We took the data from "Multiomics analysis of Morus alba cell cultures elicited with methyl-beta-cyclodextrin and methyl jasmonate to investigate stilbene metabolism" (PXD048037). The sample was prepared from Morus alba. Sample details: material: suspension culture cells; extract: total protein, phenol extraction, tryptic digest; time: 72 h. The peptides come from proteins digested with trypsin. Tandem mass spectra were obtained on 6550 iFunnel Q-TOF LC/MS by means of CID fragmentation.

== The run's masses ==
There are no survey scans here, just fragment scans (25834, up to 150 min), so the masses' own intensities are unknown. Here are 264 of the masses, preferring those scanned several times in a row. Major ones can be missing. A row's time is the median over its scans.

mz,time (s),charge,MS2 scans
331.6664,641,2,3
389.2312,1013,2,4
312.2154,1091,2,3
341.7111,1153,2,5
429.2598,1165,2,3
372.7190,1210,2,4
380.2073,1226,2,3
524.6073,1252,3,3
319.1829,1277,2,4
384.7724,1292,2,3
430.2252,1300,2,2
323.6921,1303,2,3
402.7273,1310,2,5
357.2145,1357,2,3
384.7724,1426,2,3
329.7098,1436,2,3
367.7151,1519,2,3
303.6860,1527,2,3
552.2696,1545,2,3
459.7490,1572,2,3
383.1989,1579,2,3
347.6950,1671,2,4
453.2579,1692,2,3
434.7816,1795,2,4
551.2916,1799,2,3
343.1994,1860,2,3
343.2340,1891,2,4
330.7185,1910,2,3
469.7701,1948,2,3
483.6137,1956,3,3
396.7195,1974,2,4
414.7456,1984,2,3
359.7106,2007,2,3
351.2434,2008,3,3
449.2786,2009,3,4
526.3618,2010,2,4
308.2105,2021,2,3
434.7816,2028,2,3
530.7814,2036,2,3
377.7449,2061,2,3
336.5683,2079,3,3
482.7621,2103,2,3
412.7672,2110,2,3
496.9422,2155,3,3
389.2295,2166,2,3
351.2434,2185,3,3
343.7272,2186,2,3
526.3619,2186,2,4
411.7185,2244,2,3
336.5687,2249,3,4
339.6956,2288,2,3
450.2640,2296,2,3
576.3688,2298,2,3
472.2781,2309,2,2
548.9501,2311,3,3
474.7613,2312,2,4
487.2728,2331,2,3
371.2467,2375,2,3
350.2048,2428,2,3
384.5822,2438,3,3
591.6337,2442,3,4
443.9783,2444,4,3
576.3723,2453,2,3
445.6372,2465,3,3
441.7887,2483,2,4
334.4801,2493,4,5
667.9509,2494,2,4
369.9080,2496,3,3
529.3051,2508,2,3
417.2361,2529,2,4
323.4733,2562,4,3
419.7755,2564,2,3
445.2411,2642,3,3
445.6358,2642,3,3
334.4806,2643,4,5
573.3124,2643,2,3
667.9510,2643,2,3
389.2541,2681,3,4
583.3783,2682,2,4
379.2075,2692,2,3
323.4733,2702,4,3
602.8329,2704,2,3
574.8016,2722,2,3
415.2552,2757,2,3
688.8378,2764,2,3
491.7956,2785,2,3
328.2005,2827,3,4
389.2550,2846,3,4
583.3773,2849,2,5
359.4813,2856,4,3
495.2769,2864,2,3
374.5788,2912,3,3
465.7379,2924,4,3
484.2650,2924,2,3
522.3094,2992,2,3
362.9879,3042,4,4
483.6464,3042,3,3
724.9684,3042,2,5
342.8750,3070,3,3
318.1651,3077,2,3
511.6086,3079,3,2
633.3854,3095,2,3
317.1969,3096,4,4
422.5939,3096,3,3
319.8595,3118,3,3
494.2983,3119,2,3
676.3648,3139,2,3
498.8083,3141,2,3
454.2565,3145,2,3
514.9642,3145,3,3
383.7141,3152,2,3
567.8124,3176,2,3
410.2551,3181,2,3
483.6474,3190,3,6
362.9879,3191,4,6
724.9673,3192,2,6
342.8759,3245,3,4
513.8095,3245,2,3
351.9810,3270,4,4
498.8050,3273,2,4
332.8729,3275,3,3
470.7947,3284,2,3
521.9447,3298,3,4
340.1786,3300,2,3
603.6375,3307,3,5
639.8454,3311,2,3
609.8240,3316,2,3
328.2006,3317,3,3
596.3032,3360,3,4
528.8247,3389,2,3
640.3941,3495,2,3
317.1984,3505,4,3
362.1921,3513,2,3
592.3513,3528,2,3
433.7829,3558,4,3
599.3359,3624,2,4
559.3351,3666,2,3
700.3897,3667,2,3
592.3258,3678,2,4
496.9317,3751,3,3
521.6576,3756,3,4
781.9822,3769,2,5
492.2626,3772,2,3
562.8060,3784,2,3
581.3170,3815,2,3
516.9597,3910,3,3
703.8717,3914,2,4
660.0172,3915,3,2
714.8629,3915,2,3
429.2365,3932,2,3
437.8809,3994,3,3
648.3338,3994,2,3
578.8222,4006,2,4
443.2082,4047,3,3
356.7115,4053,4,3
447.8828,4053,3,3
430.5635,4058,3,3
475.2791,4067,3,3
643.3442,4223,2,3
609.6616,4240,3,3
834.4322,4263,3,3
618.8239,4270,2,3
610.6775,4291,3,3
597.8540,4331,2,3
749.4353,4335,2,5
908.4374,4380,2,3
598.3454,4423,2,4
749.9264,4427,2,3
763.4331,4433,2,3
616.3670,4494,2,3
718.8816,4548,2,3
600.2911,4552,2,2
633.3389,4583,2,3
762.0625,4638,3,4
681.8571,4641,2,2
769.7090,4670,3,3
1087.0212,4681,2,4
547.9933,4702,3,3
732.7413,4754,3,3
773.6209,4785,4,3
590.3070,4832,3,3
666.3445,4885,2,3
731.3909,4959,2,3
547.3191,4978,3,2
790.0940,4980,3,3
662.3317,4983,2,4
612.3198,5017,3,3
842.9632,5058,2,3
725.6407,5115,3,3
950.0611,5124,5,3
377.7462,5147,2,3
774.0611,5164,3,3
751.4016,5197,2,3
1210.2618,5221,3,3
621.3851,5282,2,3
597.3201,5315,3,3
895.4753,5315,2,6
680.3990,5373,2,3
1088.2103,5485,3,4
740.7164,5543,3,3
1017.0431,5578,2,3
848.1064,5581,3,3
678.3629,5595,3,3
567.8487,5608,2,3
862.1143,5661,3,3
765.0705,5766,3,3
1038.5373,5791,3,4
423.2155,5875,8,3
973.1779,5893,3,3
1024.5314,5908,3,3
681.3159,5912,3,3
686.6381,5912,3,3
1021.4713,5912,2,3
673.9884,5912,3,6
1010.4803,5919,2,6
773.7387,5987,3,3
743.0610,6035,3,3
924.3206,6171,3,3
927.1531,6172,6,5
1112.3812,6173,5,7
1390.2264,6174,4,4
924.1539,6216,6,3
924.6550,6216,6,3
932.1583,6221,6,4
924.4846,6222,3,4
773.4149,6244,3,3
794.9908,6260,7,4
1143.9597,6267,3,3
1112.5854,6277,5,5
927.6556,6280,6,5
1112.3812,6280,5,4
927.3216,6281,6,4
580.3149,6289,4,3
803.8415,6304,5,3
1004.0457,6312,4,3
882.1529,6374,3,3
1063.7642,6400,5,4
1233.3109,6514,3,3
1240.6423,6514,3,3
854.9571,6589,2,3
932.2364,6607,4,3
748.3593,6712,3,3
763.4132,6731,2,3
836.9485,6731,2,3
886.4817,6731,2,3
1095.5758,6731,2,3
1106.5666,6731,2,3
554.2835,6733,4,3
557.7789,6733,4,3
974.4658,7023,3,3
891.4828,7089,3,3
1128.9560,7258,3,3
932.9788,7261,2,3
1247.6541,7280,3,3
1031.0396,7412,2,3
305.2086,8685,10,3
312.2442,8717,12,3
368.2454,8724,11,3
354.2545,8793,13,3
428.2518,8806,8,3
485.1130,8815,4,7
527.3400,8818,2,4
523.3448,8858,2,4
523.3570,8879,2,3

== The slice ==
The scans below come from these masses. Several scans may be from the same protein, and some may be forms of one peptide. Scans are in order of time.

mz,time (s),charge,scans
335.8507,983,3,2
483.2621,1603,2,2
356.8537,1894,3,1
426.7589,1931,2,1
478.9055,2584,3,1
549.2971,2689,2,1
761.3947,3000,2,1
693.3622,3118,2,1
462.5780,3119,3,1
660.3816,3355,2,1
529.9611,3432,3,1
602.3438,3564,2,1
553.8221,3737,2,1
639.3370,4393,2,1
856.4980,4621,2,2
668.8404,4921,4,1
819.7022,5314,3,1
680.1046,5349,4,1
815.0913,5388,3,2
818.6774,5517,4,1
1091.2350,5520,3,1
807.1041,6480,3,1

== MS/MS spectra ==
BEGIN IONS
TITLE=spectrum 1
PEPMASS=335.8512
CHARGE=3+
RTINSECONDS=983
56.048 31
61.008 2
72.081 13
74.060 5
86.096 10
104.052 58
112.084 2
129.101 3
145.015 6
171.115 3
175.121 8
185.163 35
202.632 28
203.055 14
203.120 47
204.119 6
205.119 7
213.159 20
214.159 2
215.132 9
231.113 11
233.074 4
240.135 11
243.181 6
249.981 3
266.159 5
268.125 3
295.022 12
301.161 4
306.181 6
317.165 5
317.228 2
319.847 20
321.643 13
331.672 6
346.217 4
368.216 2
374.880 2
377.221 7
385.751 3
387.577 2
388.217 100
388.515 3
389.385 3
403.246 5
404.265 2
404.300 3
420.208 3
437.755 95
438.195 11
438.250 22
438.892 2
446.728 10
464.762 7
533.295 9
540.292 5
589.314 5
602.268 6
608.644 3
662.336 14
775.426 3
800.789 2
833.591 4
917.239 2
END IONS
Fragment annotation: 72.08 [imm V] | 74.06 [imm T] | 86.10 [imm L/I] | 104.05 [imm M] | 175.12 [y1] | 185.16 [internal VI-CO] | 202.63 [y3++] | 203.12 [a2] | 213.16 [internal VI] | 231.11 [b2] | 331.67 [y5++] | 388.22 [y6++] | 404.27 [y3] | 437.76 [y7++] | 533.30 [y4] | 602.27 [b5] | 662.34 [y5] | 775.43 [y6]
Ranked matches: {"MVIEETKR": "confident, 99%"}
Protein: T-complex protein 1 subunit epsilon (L484_027635, W9RKH7, Morus notabilis)

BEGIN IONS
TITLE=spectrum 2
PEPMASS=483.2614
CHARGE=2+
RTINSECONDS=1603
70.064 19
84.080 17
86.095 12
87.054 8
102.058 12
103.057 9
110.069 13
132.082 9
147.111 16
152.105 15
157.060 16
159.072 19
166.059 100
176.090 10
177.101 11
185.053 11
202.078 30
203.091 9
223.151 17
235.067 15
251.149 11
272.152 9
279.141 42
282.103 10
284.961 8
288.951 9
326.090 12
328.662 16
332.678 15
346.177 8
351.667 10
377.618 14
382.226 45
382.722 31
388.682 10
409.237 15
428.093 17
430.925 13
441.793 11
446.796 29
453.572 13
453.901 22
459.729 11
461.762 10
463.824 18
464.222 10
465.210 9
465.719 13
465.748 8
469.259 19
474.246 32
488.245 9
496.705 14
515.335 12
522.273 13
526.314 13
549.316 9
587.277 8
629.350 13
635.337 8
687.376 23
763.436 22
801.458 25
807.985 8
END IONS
Fragment annotation: 84.08 [imm K-NH3] | 86.10 [imm L/I] | 87.05 [imm N] | 110.07 [imm H] | 147.11 [y1] | 166.06 [b1] | 251.15 [a2] | 279.14 [b2] | 464.22 [b4] | 474.25 [p-H2O++] | 687.38 [y7]
Ranked matches: {"(fo)-HIANLAGNK": "probable, 85%"}
Protein: phosphopyruvate hydratase (L484_001983, W9R689, Morus notabilis)

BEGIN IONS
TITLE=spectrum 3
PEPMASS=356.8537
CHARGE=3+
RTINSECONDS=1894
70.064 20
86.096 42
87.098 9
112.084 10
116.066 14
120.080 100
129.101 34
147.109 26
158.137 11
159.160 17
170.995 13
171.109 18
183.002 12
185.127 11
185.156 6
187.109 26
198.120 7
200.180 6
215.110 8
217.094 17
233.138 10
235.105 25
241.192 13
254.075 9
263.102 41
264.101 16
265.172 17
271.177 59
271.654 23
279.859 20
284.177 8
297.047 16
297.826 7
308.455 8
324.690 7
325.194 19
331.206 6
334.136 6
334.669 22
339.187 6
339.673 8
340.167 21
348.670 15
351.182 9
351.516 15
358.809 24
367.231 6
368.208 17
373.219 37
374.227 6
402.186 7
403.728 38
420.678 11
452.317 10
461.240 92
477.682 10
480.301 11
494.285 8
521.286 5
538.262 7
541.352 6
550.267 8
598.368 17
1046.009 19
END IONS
Fragment annotation: 70.06 [imm P] | 120.08 [imm F] | 187.11 [y3++] | 235.11 [a2] | 263.10 [b2] | 324.69 [y5++] | 334.14 [b3] | 348.67 [b6++] | 351.18 [p-NH3+++] | 368.21 [y6++] | 373.22 [y3] | 403.73 [y7++] | 461.24 [y8++]
Ranked matches: {"FDASKFPTR": "confident, 98%"}
Protein: 3-oxoacyl-[acyl-carrier-protein] synthase (L484_021702, W9S6R3, Morus notabilis)

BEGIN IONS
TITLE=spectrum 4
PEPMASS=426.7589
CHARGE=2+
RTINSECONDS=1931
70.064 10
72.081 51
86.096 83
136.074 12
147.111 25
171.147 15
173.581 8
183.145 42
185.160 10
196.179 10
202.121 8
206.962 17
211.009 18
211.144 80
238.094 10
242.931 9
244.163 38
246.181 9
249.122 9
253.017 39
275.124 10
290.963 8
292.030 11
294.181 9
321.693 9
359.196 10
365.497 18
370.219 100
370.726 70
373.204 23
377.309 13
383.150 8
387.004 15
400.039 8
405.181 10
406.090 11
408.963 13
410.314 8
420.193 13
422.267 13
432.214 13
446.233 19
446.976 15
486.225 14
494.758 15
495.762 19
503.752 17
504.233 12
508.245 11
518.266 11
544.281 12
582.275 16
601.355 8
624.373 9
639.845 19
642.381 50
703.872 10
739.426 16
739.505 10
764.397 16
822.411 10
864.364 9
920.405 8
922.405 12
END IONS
Fragment annotation: 70.06 [imm P] | 72.08 [imm V] | 86.10 [imm L/I] | 147.11 [y1] | 183.15 [a2] | 211.14 [b2] | 246.18 [y2] | 294.18 [internal PPV] | 321.69 [y6++] | 370.22 [y7++] | 624.37 [y6-H2O] | 642.38 [y6] | 739.43 [y7]
Ranked matches: {"IPPVAEVK": "likely, 75%"}
Protein: Formamidase (L484_005911, W9QLK7, Morus notabilis), if the peptide is right

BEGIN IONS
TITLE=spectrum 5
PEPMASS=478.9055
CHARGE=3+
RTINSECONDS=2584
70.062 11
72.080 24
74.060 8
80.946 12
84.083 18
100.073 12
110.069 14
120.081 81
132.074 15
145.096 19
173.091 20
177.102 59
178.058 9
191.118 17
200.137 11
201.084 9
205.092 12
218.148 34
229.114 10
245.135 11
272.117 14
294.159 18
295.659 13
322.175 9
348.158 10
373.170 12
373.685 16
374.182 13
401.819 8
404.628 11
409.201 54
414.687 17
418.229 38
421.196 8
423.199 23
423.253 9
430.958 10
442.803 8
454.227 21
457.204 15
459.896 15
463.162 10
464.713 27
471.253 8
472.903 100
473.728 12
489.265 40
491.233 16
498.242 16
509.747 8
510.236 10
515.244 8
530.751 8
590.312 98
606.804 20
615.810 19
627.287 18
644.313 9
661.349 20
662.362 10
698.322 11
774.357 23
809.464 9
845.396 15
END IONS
Fragment annotation: 72.08 [imm V] | 74.06 [y1++] | 110.07 [imm H] | 120.08 [imm F] | 145.10 [y3++] | 173.09 [internal AT] | 177.10 [a2] | 200.14 [y2-H2O] | 218.15 [y2] | 245.14 [y5++] | 295.66 [y6++] | 322.18 [y7-H2O++] | 373.17 [internal ATAE] | 418.23 [y4] | 423.20 [b8++] | 459.90 [y13+++] | 464.71 [b9-H2O++] | 471.25 [y5-H2O] | 472.90 [p-H2O+++] | 473.73 [b9++] | 489.27 [y5] | 498.24 [b5] | 590.31 [y6] | 606.80 [y12-H2O++] | 615.81 [y12++] | 627.29 [b6] | 644.31 [y7-NH3] | 661.35 [y7] | 774.36 [b7] | 845.40 [b8]
Ranked matches: {"GFGHVEFATAEAAK": "confident, 99%"}
Protein: RRM domain-containing protein (L484_018090, W9R5T2, Morus notabilis)

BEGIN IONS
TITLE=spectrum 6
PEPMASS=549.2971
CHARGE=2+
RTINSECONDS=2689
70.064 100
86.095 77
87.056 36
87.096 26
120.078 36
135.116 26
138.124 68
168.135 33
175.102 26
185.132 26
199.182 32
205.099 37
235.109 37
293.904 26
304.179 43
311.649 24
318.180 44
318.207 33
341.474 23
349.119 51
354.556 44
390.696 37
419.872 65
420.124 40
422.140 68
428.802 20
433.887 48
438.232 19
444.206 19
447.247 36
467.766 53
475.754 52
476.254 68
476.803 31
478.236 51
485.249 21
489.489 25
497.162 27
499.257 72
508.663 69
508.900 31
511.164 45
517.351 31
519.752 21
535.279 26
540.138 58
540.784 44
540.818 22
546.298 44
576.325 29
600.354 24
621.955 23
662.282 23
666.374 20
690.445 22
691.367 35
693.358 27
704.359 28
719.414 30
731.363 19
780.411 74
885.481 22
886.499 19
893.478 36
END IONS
Fragment annotation: 86.10 [imm L/I] | 120.08 [imm F] | 205.10 [b2] | 318.18 [b3] | 390.70 [y7++] | 438.23 [y8-H2O++] | 447.25 [y8++] | 475.75 [y9++] | 540.78 [p-NH3++] | 546.30 [y5] | 693.36 [y6] | 780.41 [y7] | 893.48 [y8]
Ranked matches: {"FGISFADGKR": "probable, 90%"}
Protein: NADP-dependent oxidoreductase domain-containing protein (L484_021750, W9RWG0, Morus notabilis)

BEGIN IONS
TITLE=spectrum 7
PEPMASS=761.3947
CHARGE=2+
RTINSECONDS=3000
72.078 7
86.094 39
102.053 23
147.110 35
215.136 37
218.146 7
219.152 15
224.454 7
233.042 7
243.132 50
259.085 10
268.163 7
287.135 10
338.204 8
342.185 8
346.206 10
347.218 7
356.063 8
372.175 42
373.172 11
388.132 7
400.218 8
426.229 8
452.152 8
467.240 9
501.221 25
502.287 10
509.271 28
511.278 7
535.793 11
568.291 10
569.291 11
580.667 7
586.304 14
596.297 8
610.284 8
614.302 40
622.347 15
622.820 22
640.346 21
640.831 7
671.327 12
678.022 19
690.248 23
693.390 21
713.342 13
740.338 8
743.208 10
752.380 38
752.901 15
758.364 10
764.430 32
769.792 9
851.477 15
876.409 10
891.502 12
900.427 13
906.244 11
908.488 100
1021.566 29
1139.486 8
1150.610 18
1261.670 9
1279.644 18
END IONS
Fragment annotation: 86.09 [imm L/I] | 147.11 [y1] | 215.14 [a2] | 218.15 [y2] | 243.13 [b2] | 287.14 [internal GSAA] | 346.21 [y4] | 372.18 [b3] | 388.13 [internal EEE] | 426.23 [y9++] | 501.22 [b4] | 502.29 [y11-H2O++] | 509.27 [y5] | 511.28 [y11++] | 586.30 [a5] | 596.30 [b5-H2O] | 614.30 [b5] | 622.35 [y6] | 671.33 [b6] | 693.39 [y7] | 740.34 [b7-H2O] | 752.38 [p-H2O++] | 758.36 [b7] | 764.43 [y8] | 851.48 [y9] | 900.43 [b9] | 908.49 [y10] | 1021.57 [y11] | 1150.61 [y12] | 1279.64 [y13]
Ranked matches: {"IEEELGSAAIYAGAK": "confident, 99%"}
Protein: phosphopyruvate hydratase (L484_001983, W9R689, Morus notabilis)

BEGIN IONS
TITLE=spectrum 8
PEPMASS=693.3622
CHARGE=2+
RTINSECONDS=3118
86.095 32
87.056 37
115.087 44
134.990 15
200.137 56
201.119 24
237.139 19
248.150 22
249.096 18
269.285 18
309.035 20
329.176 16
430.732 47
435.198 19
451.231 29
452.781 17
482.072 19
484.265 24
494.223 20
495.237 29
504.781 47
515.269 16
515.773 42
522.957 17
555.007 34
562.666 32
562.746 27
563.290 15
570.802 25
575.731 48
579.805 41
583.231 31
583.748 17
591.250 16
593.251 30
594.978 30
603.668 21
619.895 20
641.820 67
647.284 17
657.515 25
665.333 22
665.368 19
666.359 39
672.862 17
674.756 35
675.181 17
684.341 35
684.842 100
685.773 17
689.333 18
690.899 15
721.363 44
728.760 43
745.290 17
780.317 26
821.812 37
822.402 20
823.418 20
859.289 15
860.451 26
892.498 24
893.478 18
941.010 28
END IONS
Fragment annotation: 86.10 [imm L/I] | 87.06 [a1] | 200.14 [a2] | 329.18 [a3] | 451.23 [y3] | 515.27 [y8++] | 570.80 [y9-H2O++] | 579.81 [y9++] | 591.25 [b5-NH3] | 665.37 [y5] | 684.84 [p-NH3++] | 721.36 [b6] | 822.40 [b7] | 892.50 [y7]
Ranked matches: {"NLEHNITIFER": "confident, 99%"}
Protein: NADP-dependent oxidoreductase domain-containing protein (L484_021750, W9RWG0, Morus notabilis)

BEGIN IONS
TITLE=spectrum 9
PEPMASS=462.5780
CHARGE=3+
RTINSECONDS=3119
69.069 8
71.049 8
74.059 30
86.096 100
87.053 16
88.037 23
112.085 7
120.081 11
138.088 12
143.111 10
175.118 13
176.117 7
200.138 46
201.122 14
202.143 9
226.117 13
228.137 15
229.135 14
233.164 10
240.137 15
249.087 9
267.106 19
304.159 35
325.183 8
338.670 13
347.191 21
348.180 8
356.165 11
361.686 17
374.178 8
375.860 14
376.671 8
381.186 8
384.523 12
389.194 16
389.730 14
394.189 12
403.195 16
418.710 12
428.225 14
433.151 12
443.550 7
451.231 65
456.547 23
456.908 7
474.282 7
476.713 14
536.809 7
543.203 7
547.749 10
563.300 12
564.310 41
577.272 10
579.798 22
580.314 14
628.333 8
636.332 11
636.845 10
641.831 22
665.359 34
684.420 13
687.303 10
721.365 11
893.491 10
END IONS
Same neutral mass as scan 8, at another charge and at about the same time. Shared peaks include scan 8's b6, y3, y5 and y9++.
Fragment annotation: 74.06 [imm T] | 86.10 [imm L/I] | 87.05 [imm N] | 120.08 [imm F] | 175.12 [y1] | 200.14 [a2] | 226.12 [y3++] | 228.14 [b2] | 267.11 [internal EH] | 304.16 [y2] | 389.73 [y6++] | 403.20 [b7-NH3++] | 451.23 [y3] | 456.91 [p-NH3+++] | 564.31 [y4] | 579.80 [y9++] | 636.33 [y10++] | 665.36 [y5] | 721.37 [b6]
Ranked matches: {"NLEHNITIFER": "confident, 99%"}
Protein: NADP-dependent oxidoreductase domain-containing protein (L484_021750, W9RWG0, Morus notabilis)

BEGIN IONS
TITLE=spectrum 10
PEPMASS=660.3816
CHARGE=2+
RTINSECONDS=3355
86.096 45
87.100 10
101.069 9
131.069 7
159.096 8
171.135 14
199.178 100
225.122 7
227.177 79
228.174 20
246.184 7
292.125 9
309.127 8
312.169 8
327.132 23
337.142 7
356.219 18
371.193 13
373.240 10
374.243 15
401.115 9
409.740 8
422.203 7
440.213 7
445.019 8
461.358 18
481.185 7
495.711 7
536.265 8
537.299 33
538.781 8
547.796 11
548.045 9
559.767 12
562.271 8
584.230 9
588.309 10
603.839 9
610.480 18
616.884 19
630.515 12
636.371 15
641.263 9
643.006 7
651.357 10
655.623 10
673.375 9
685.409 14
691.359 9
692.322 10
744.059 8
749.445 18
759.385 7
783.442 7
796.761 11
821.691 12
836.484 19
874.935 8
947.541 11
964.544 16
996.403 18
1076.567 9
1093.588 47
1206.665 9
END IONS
Fragment annotation: 86.10 [imm L/I] | 87.10 [imm L/I 13C] | 101.07 [imm Q] | 199.18 [a2] | 227.18 [b2] | 246.18 [y2] | 356.22 [b3] | 371.19 [internal LEQ] | 374.24 [y4] | 409.74 [y8-H2O++] | 537.30 [y5] | 538.78 [y10-NH3++] | 603.84 [y11++] | 636.37 [y6] | 749.45 [y7] | 836.48 [y8] | 964.54 [y9] | 1076.57 [y10-NH3] | 1093.59 [y10] | 1206.67 [y11]
Ranked matches: {"ILEQSLVYAGVK": "confident, 99%"}
Protein: La-like protein (L484_007270, W9RMR2, Morus notabilis)

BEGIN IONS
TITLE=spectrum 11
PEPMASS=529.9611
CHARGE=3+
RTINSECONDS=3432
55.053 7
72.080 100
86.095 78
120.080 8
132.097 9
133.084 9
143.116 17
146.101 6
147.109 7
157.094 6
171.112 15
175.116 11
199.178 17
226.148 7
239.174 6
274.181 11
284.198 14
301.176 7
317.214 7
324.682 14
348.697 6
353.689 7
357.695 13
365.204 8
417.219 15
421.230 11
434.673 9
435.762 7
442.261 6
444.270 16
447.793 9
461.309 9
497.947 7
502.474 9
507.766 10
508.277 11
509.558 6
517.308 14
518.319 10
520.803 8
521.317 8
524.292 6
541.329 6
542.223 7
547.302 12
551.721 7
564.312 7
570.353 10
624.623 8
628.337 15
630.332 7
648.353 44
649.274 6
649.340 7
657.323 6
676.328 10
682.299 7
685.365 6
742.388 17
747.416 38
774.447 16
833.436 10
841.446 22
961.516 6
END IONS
Fragment annotation: 72.08 [imm V] | 86.10 [imm L/I] | 120.08 [b2-NH3++] | 143.12 [internal IG-CO] | 171.11 [internal IG] | 175.12 [y1] | 324.68 [y5++] | 365.20 [y6-H2O++] | 421.23 [b9++] | 524.29 [p-NH3+++] | 547.30 [y4] | 628.34 [b6] | 630.33 [y5-H2O] | 648.35 [y5] | 649.34 [b13-NH3++] | 685.37 [b7] | 742.39 [b8] | 747.42 [y6] | 841.45 [b9]
Ranked matches: {"VRGDSIGGVVTC(cam)IVR": "confident, 99%"}
Protein: chorismate synthase (L484_013413, W9RAG6, Morus notabilis)

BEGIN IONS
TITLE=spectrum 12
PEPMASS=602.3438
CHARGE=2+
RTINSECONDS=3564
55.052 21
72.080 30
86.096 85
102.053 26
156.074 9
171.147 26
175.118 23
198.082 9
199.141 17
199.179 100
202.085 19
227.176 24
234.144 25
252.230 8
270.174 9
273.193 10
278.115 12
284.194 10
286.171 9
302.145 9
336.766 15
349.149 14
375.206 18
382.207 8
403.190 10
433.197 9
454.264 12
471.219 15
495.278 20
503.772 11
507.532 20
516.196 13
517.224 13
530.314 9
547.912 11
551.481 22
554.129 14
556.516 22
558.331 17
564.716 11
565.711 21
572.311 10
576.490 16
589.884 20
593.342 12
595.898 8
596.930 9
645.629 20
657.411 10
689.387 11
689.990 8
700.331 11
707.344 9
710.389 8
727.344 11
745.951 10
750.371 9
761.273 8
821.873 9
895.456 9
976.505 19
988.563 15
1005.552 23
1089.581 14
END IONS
Fragment annotation: 72.08 [imm V] | 86.10 [imm L/I] | 171.15 [a2] | 175.12 [y1] | 199.14 [b2] | 286.17 [b3] | 349.15 [internal SNF] | 382.21 [b4-H2O] | 593.34 [p-H2O++] | 657.41 [y6] | 1005.55 [y9]
Ranked matches: {"VVSNFIAQAVR": "unlikely, 25%", "VVSNFVAQAIR": "unlikely, 15%", "VVSNFVAQALR": "unlikely, 15%"}
Protein: a variant or close relative of UDP-glucuronate decarboxylase (L484_001851, W9R277, Morus notabilis), if the peptide is right

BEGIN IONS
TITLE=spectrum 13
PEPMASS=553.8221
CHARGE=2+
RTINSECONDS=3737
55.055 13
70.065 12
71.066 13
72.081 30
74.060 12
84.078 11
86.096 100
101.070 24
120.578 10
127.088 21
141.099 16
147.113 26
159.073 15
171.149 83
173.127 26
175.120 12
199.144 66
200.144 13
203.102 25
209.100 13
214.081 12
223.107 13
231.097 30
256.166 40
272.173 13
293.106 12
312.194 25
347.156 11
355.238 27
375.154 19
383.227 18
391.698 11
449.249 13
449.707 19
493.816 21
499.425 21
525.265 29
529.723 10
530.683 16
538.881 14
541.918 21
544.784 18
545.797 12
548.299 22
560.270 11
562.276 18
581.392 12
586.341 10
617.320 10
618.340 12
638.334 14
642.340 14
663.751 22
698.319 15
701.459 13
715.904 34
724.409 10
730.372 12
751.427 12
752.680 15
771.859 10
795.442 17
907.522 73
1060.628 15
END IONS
Fragment annotation: no assignments
Ranked matches: no peptide assigned

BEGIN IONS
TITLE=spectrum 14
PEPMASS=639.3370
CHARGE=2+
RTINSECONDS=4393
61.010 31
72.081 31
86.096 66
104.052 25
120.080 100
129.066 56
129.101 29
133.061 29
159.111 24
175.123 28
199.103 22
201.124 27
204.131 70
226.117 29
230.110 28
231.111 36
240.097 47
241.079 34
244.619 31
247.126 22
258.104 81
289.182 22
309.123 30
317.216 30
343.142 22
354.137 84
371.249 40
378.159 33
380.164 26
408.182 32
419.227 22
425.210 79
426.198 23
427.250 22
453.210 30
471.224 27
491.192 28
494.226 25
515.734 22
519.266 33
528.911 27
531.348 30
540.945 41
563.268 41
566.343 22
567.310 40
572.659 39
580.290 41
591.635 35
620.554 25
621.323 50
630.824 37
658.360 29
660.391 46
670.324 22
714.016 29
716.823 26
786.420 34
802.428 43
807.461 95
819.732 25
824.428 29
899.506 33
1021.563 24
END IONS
Fragment annotation: 72.08 [imm V] | 86.10 [imm L/I] | 120.08 [imm F] | 129.10 [y1-H2O] | 204.13 [y2] | 230.11 [a2] | 240.10 [b2-H2O] | 241.08 [b2-NH3] | 258.10 [b2] | 317.22 [y3] | 354.14 [b3-H2O] | 453.21 [b4-H2O] | 471.22 [b4] | 531.35 [y5] | 630.82 [p-NH3++] | 660.39 [y6] | 807.46 [y7]
Ranked matches: {"EQNVFETLIGK": "probable, 90%"}
Protein: T-complex protein 1 subunit epsilon (L484_027635, W9RKH7, Morus notabilis)

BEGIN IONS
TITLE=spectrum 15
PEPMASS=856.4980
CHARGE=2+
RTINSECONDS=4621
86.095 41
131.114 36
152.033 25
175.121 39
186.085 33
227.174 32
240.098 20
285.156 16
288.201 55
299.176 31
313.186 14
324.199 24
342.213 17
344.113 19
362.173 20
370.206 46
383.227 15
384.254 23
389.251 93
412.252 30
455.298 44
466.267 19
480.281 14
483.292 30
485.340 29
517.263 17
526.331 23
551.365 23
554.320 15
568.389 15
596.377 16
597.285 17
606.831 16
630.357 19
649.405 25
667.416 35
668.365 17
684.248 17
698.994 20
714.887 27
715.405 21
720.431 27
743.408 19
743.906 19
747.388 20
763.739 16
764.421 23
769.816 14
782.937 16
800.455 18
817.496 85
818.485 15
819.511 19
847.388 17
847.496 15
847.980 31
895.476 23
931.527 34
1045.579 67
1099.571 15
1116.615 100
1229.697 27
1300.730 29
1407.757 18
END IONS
Fragment annotation: 86.10 [imm L/I] | 175.12 [y1] | 186.09 [internal GQ] | 227.17 [b2] | 288.20 [y2] | 313.19 [internal QAI] | 370.21 [internal IGQA] | 389.25 [y3] | 412.25 [b4] | 455.30 [a5] | 466.27 [y8++] | 483.29 [b5] | 596.38 [b6] | 606.83 [y11-NH3++] | 649.41 [y5] | 667.42 [b7] | 714.89 [y13++] | 720.43 [y6] | 743.41 [y14++] | 743.91 [y14++ 13C] | 764.42 [b8-NH3] | 800.46 [y7-NH3] | 817.50 [y7] | 847.50 [p-H2O++] | 847.98 [p-NH3++] | 931.53 [y8] | 1045.58 [y9] | 1099.57 [y10-NH3] | 1116.62 [y10] | 1229.70 [y11] | 1300.73 [y12] | 1407.76 [b14-NH3]
Ranked matches: {"LIGQAIANNPAFITLR": "confident, 99%"}
Protein: Prohibitin (L484_010535, W9R5K3, Morus notabilis)

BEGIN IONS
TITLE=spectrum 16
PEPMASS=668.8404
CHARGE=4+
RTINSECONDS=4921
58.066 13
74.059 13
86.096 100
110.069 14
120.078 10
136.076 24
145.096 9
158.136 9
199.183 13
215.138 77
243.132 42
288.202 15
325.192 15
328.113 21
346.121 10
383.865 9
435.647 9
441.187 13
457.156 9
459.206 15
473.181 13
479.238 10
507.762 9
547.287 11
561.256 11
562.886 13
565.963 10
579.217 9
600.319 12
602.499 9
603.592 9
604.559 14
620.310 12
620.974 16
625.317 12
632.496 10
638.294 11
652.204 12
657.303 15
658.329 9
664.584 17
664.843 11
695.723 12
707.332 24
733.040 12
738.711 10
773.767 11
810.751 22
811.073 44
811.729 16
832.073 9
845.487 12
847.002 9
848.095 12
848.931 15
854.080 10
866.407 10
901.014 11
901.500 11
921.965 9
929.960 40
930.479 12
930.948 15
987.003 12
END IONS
Fragment annotation: 74.06 [y1++] | 86.10 [imm L/I] | 110.07 [imm H] | 136.08 [imm Y] | 215.14 [a2] | 243.13 [b2] | 328.11 [internal EDT-H2O] | 346.12 [internal EDT] | 459.21 [b4] | 565.96 [y15+++] | 600.32 [y5] | 620.31 [y16+++] | 657.30 [y11++] | 664.58 [p-NH3++++] | 738.71 [y19+++] | 810.75 [y21+++] | 929.96 [y16++]
Ranked matches: {"LEDTELIYGILVDKDMSHPQMPK": "probable, 90%"}
Protein: T-complex protein 1 subunit epsilon (L484_027635, W9RKH7, Morus notabilis)

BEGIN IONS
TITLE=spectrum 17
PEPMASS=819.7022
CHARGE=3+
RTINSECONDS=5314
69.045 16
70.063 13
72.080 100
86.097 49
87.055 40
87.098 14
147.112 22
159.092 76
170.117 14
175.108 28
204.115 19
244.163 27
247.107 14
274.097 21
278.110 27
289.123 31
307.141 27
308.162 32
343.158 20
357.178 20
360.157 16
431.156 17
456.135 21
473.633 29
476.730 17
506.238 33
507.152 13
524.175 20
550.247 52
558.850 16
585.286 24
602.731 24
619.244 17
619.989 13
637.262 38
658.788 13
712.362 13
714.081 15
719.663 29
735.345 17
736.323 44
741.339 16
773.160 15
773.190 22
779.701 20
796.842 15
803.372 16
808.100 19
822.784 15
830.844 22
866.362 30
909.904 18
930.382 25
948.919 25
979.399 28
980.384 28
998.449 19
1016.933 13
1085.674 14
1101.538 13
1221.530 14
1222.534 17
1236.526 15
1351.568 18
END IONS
Fragment annotation: 72.08 [imm V] | 86.10 [imm L/I] | 87.06 [imm N] | 147.11 [y1] | 159.09 [imm W] | 307.14 [y2] | 343.16 [b3] | 360.16 [y5-NH3++] | 524.18 [internal DNYM] | 550.25 [y4] | 619.24 [b5-H2O] | 637.26 [b5] | 736.32 [b6] | 979.40 [y7] | 1221.53 [b10] | 1222.53 [b10 13C] | 1236.53 [y10] | 1351.57 [y11]
Ranked matches: {"IDNYMVQQ(deam)LDGTVNEWGWC(cam)K": "possible, 40%", "IDNYMVQ(deam)QLDGTVNEWGWC(cam)K": "possible, 40%", "IDNYMVQQLDGTVNEWGWC(cam)K selected as M+1": "unlikely, 10%"}
Protein: phosphopyruvate hydratase (L484_001983, W9R689, Morus notabilis)

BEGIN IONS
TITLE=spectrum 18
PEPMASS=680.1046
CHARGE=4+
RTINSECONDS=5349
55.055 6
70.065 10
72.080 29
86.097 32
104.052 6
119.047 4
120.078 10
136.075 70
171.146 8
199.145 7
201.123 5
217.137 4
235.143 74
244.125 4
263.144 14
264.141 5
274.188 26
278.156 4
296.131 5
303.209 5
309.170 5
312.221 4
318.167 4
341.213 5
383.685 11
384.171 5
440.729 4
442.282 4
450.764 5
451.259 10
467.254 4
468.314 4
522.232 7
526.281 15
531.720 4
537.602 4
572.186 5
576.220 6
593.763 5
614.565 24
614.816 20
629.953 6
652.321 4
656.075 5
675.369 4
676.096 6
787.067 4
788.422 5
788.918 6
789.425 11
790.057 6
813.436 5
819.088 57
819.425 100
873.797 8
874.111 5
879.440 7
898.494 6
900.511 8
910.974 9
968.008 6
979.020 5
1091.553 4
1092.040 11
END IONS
Fragment annotation: 70.07 [imm P] | 72.08 [imm V] | 86.10 [imm L/I] | 104.05 [imm M] | 120.08 [imm F] | 136.08 [imm Y] | 235.14 [a2] | 263.14 [b2] | 274.19 [y2] | 383.69 [b7-H2O++] | 522.23 [internal PEGTH] | 526.28 [y12+++] | 788.92 [y12++] | 789.43 [y12++ 13C] | 819.09 [y20+++] | 819.43 [y20+++ 13C] | 879.44 [b8-H2O] | 910.97 [y14++]
Ranked matches: {"VYPEGTHIMIPWFERPVIYDVR": "possible, 60%"}
Protein: Prohibitin (L484_010535, W9R5K3, Morus notabilis), if the peptide is right

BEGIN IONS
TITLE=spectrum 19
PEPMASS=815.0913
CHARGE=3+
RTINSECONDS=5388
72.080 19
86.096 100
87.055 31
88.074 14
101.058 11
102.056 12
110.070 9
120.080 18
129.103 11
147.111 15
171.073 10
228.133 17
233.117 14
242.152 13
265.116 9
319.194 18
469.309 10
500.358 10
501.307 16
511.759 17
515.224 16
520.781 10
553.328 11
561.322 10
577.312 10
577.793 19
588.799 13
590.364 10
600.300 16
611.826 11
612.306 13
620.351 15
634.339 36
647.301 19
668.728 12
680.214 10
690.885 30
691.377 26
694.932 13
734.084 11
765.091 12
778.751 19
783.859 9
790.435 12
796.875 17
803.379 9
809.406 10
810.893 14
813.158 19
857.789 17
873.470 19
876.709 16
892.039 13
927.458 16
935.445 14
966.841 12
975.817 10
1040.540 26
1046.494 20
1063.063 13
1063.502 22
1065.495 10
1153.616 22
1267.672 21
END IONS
Fragment annotation: 72.08 [imm V] | 86.10 [imm L/I] | 87.06 [imm N] | 102.06 [imm E] | 110.07 [imm H] | 120.08 [imm F] | 129.10 [y1-H2O] | 147.11 [y1] | 228.13 [internal LN] | 242.15 [internal LQ] | 319.19 [y3] | 511.76 [b9-H2O++] | 520.78 [b9++] | 561.32 [y5] | 577.31 [b10++] | 588.80 [y10++] | 634.34 [b11++] | 690.89 [b12++] | 809.41 [p-NH3+++] | 927.46 [b8] | 935.45 [y8] | 1040.54 [b9] | 1046.49 [y9-NH3] | 1063.50 [y9] | 1153.62 [b10] | 1267.67 [b11]
Ranked matches: {"VFLHSDDLLLNLQEMNLETAK": "probable, 90%"}
Protein: Prohibitin (L484_010535, W9R5K3, Morus notabilis)

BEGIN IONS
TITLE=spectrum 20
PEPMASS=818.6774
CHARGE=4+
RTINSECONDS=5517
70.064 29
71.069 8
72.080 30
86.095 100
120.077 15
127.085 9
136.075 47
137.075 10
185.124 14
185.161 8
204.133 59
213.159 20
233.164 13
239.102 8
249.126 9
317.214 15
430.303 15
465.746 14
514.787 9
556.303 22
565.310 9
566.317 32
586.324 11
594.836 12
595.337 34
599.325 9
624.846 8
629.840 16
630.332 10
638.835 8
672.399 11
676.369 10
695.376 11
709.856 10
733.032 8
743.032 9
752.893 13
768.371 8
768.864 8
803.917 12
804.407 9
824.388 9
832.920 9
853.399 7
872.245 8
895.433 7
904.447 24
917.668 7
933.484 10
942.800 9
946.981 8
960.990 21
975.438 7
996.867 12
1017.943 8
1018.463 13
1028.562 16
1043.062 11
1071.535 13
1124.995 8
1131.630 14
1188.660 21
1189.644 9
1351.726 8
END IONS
Fragment annotation: 70.06 [imm P] | 72.08 [imm V] | 86.10 [imm L/I] | 136.08 [imm Y] | 204.13 [y2] | 317.21 [y3] | 430.30 [y4] | 514.79 [b10++] | 556.30 [b11-H2O++] | 565.31 [b11++] | 566.32 [y10++] | 586.32 [y11-NH3++] | 594.84 [y11++] | 629.84 [b12-H2O++] | 630.33 [b12-NH3++] | 638.84 [b12++] | 676.37 [y12++] | 695.38 [b13++] | 752.89 [b14++] | 895.43 [b17-H2O++] | 904.45 [b17++] | 960.99 [b18++] | 1028.56 [b10] | 1131.63 [y10] | 1188.66 [y11] | 1351.73 [y12]
Ranked matches: {"LIHHAVNSGVTFLDTSDIYGPFTNEILLGK": "probable, 90%"}
Protein: NADP-dependent oxidoreductase domain-containing protein (L484_021750, W9RWG0, Morus notabilis)

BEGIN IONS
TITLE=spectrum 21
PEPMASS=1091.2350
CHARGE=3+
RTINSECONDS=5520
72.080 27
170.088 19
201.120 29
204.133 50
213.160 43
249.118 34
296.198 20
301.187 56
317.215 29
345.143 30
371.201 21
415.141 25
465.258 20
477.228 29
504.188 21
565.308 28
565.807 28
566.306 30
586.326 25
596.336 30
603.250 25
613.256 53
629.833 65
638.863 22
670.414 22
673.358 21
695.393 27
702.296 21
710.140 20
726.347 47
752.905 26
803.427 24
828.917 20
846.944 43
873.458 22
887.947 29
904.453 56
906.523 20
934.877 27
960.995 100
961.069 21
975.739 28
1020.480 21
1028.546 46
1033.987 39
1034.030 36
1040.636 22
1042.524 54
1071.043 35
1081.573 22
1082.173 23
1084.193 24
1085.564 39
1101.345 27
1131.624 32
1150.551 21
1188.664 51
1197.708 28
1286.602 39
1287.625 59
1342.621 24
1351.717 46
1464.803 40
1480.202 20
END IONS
Same neutral mass as scan 20, in a different charge state and at about the same time. Recurring here: scan 20's b14++, b17++, b18++, y2, y3, y10, y11 and y12.
Fragment annotation: 72.08 [imm V] | 204.13 [y2] | 317.22 [y3] | 345.14 [internal TNE] | 465.26 [b9++] | 565.31 [b11++] | 565.81 [b11++ 13C] | 566.31 [b11++ 13C2] | 586.33 [y11-NH3++] | 629.83 [b12-H2O++] | 695.39 [b13++] | 752.91 [b14++] | 803.43 [b15++] | 846.94 [b16++] | 904.45 [b17++] | 961.00 [b18++] | 1028.55 [b10] | 1034.03 [b19-NH3++] | 1042.52 [b19++] | 1071.04 [b20++] | 1085.56 [p-NH3+++] | 1131.62 [y10] | 1188.66 [y11] | 1351.72 [y12] | 1464.80 [y13]
Ranked matches: {"LIHHAVNSGVTFLDTSDIYGPFTNEILLGK": "probable, 90%"}
Protein: NADP-dependent oxidoreductase domain-containing protein (L484_021750, W9RWG0, Morus notabilis)

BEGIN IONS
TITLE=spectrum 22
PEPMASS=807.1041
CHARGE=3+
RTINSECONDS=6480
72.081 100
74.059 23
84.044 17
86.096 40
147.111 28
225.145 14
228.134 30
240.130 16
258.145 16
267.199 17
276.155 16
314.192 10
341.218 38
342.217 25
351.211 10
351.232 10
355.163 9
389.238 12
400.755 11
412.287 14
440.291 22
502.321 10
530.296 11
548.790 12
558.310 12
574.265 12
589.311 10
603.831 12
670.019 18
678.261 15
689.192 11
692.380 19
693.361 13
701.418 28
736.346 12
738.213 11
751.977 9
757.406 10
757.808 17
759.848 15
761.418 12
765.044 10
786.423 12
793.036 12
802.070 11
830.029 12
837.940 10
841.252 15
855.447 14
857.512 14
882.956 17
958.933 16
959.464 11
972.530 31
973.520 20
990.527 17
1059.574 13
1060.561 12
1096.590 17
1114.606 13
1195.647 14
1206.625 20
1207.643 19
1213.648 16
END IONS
Fragment annotation: 72.08 [imm V] | 74.06 [y1++] | 84.04 [imm E-H2O] | 86.10 [imm L/I] | 147.11 [y1] | 228.13 [b3] | 258.15 [y2-H2O] | 276.16 [y2] | 341.22 [b4] | 351.21 [y6++] | 389.24 [y3] | 400.76 [y7++] | 440.29 [b5] | 502.32 [y4] | 530.30 [y10++] | 603.83 [y11++] | 701.42 [y6] | 786.42 [b9] | 857.51 [y8] | 882.96 [y17++] | 972.53 [y9] | 990.53 [y20++] | 1059.57 [y10] | 1096.59 [y22++] | 1114.61 [b13] | 1195.65 [b14-H2O] | 1206.63 [y11] | 1213.65 [b14]
Ranked matches: {"AGVLVGTGMGGLTVFSDGVQALIEK": "confident, 99%"}
Protein: 3-oxoacyl-[acyl-carrier-protein] synthase (L484_021702, W9S6R3, Morus notabilis)

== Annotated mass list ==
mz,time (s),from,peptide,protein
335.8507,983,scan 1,MVIEETKR,T-complex protein 1 subunit epsilon (W9RKH7)
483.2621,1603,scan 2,(fo)-HIANLAGNK,phosphopyruvate hydratase (W9R689)
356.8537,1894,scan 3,FDASKFPTR,3-oxoacyl-[acyl-carrier-protein] synthase (W9S6R3)
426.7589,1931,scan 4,IPPVAEVK (uncertain),"Formamidase (W9QLK7), if the peptide is right"
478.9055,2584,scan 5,GFGHVEFATAEAAK,RRM domain-containing protein (W9R5T2)
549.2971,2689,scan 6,FGISFADGKR,NADP-dependent oxidoreductase domain-containing protein (W9RWG0)
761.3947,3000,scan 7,IEEELGSAAIYAGAK,phosphopyruvate hydratase (W9R689)
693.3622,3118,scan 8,NLEHNITIFER,NADP-dependent oxidoreductase domain-containing protein (W9RWG0)
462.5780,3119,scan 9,NLEHNITIFER,NADP-dependent oxidoreductase domain-containing protein (W9RWG0)
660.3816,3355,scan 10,ILEQSLVYAGVK,La-like protein (W9RMR2)
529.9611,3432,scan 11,VRGDSIGGVVTC(cam)IVR,chorismate synthase (W9RAG6)
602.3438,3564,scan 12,VVSNFIAQAVR (only a guess),"a variant or close relative of UDP-glucuronate decarboxylase (W9R277), if the peptide is right"
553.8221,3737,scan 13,not assigned,-
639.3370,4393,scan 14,EQNVFETLIGK,T-complex protein 1 subunit epsilon (W9RKH7)
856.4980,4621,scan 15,LIGQAIANNPAFITLR,Prohibitin (W9R5K3)
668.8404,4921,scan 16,LEDTELIYGILVDKDMSHPQMPK,T-complex protein 1 subunit epsilon (W9RKH7)
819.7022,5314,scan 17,IDNYMVQQ(deam)LDGTVNEWGWC(cam)K (modification uncertain),phosphopyruvate hydratase (W9R689)
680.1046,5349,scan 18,VYPEGTHIMIPWFERPVIYDVR (uncertain),"Prohibitin (W9R5K3), if the peptide is right"
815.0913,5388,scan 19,VFLHSDDLLLNLQEMNLETAK,Prohibitin (W9R5K3)
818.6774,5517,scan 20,LIHHAVNSGVTFLDTSDIYGPFTNEILLGK,NADP-dependent oxidoreductase domain-containing protein (W9RWG0)
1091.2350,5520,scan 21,LIHHAVNSGVTFLDTSDIYGPFTNEILLGK,NADP-dependent oxidoreductase domain-containing protein (W9RWG0)
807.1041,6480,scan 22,AGVLVGTGMGGLTVFSDGVQALIEK,3-oxoacyl-[acyl-carrier-protein] synthase (W9S6R3)

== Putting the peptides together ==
- Scans 1, 14 and 16: 3 peptides of T-complex protein 1 subunit epsilon (L484_027635, W9RKH7, Morus notabilis). These scans cover residues 215-237, 404-411 and 514-524 of its 550 residues.
- Scans 2, 7 and 17: 3 peptides of phosphopyruvate hydratase (L484_001983, W9R689, Morus notabilis). These scans cover residues 89-108, 138-146 and 397-411 of its 419 residues.
- Scans 3 and 22: 2 peptides of 3-oxoacyl-[acyl-carrier-protein] synthase (L484_021702, W9S6R3, Morus notabilis). These scans cover residues 96-104 and 159-183 of its 457 residues.
- Scans 6, 8, 9, 20 and 21: 3 peptides of NADP-dependent oxidoreductase domain-containing protein (L484_021750, W9RWG0, Morus notabilis). These scans cover residues 42-71, 87-96 and 266-276 of its 369 residues.
- Scans 15 and 19: 2 peptides of Prohibitin (L484_010535, W9R5K3, Morus notabilis). These scans cover residues 233-248 and 267-287 of its 288 residues. Scan 18 may belong here too.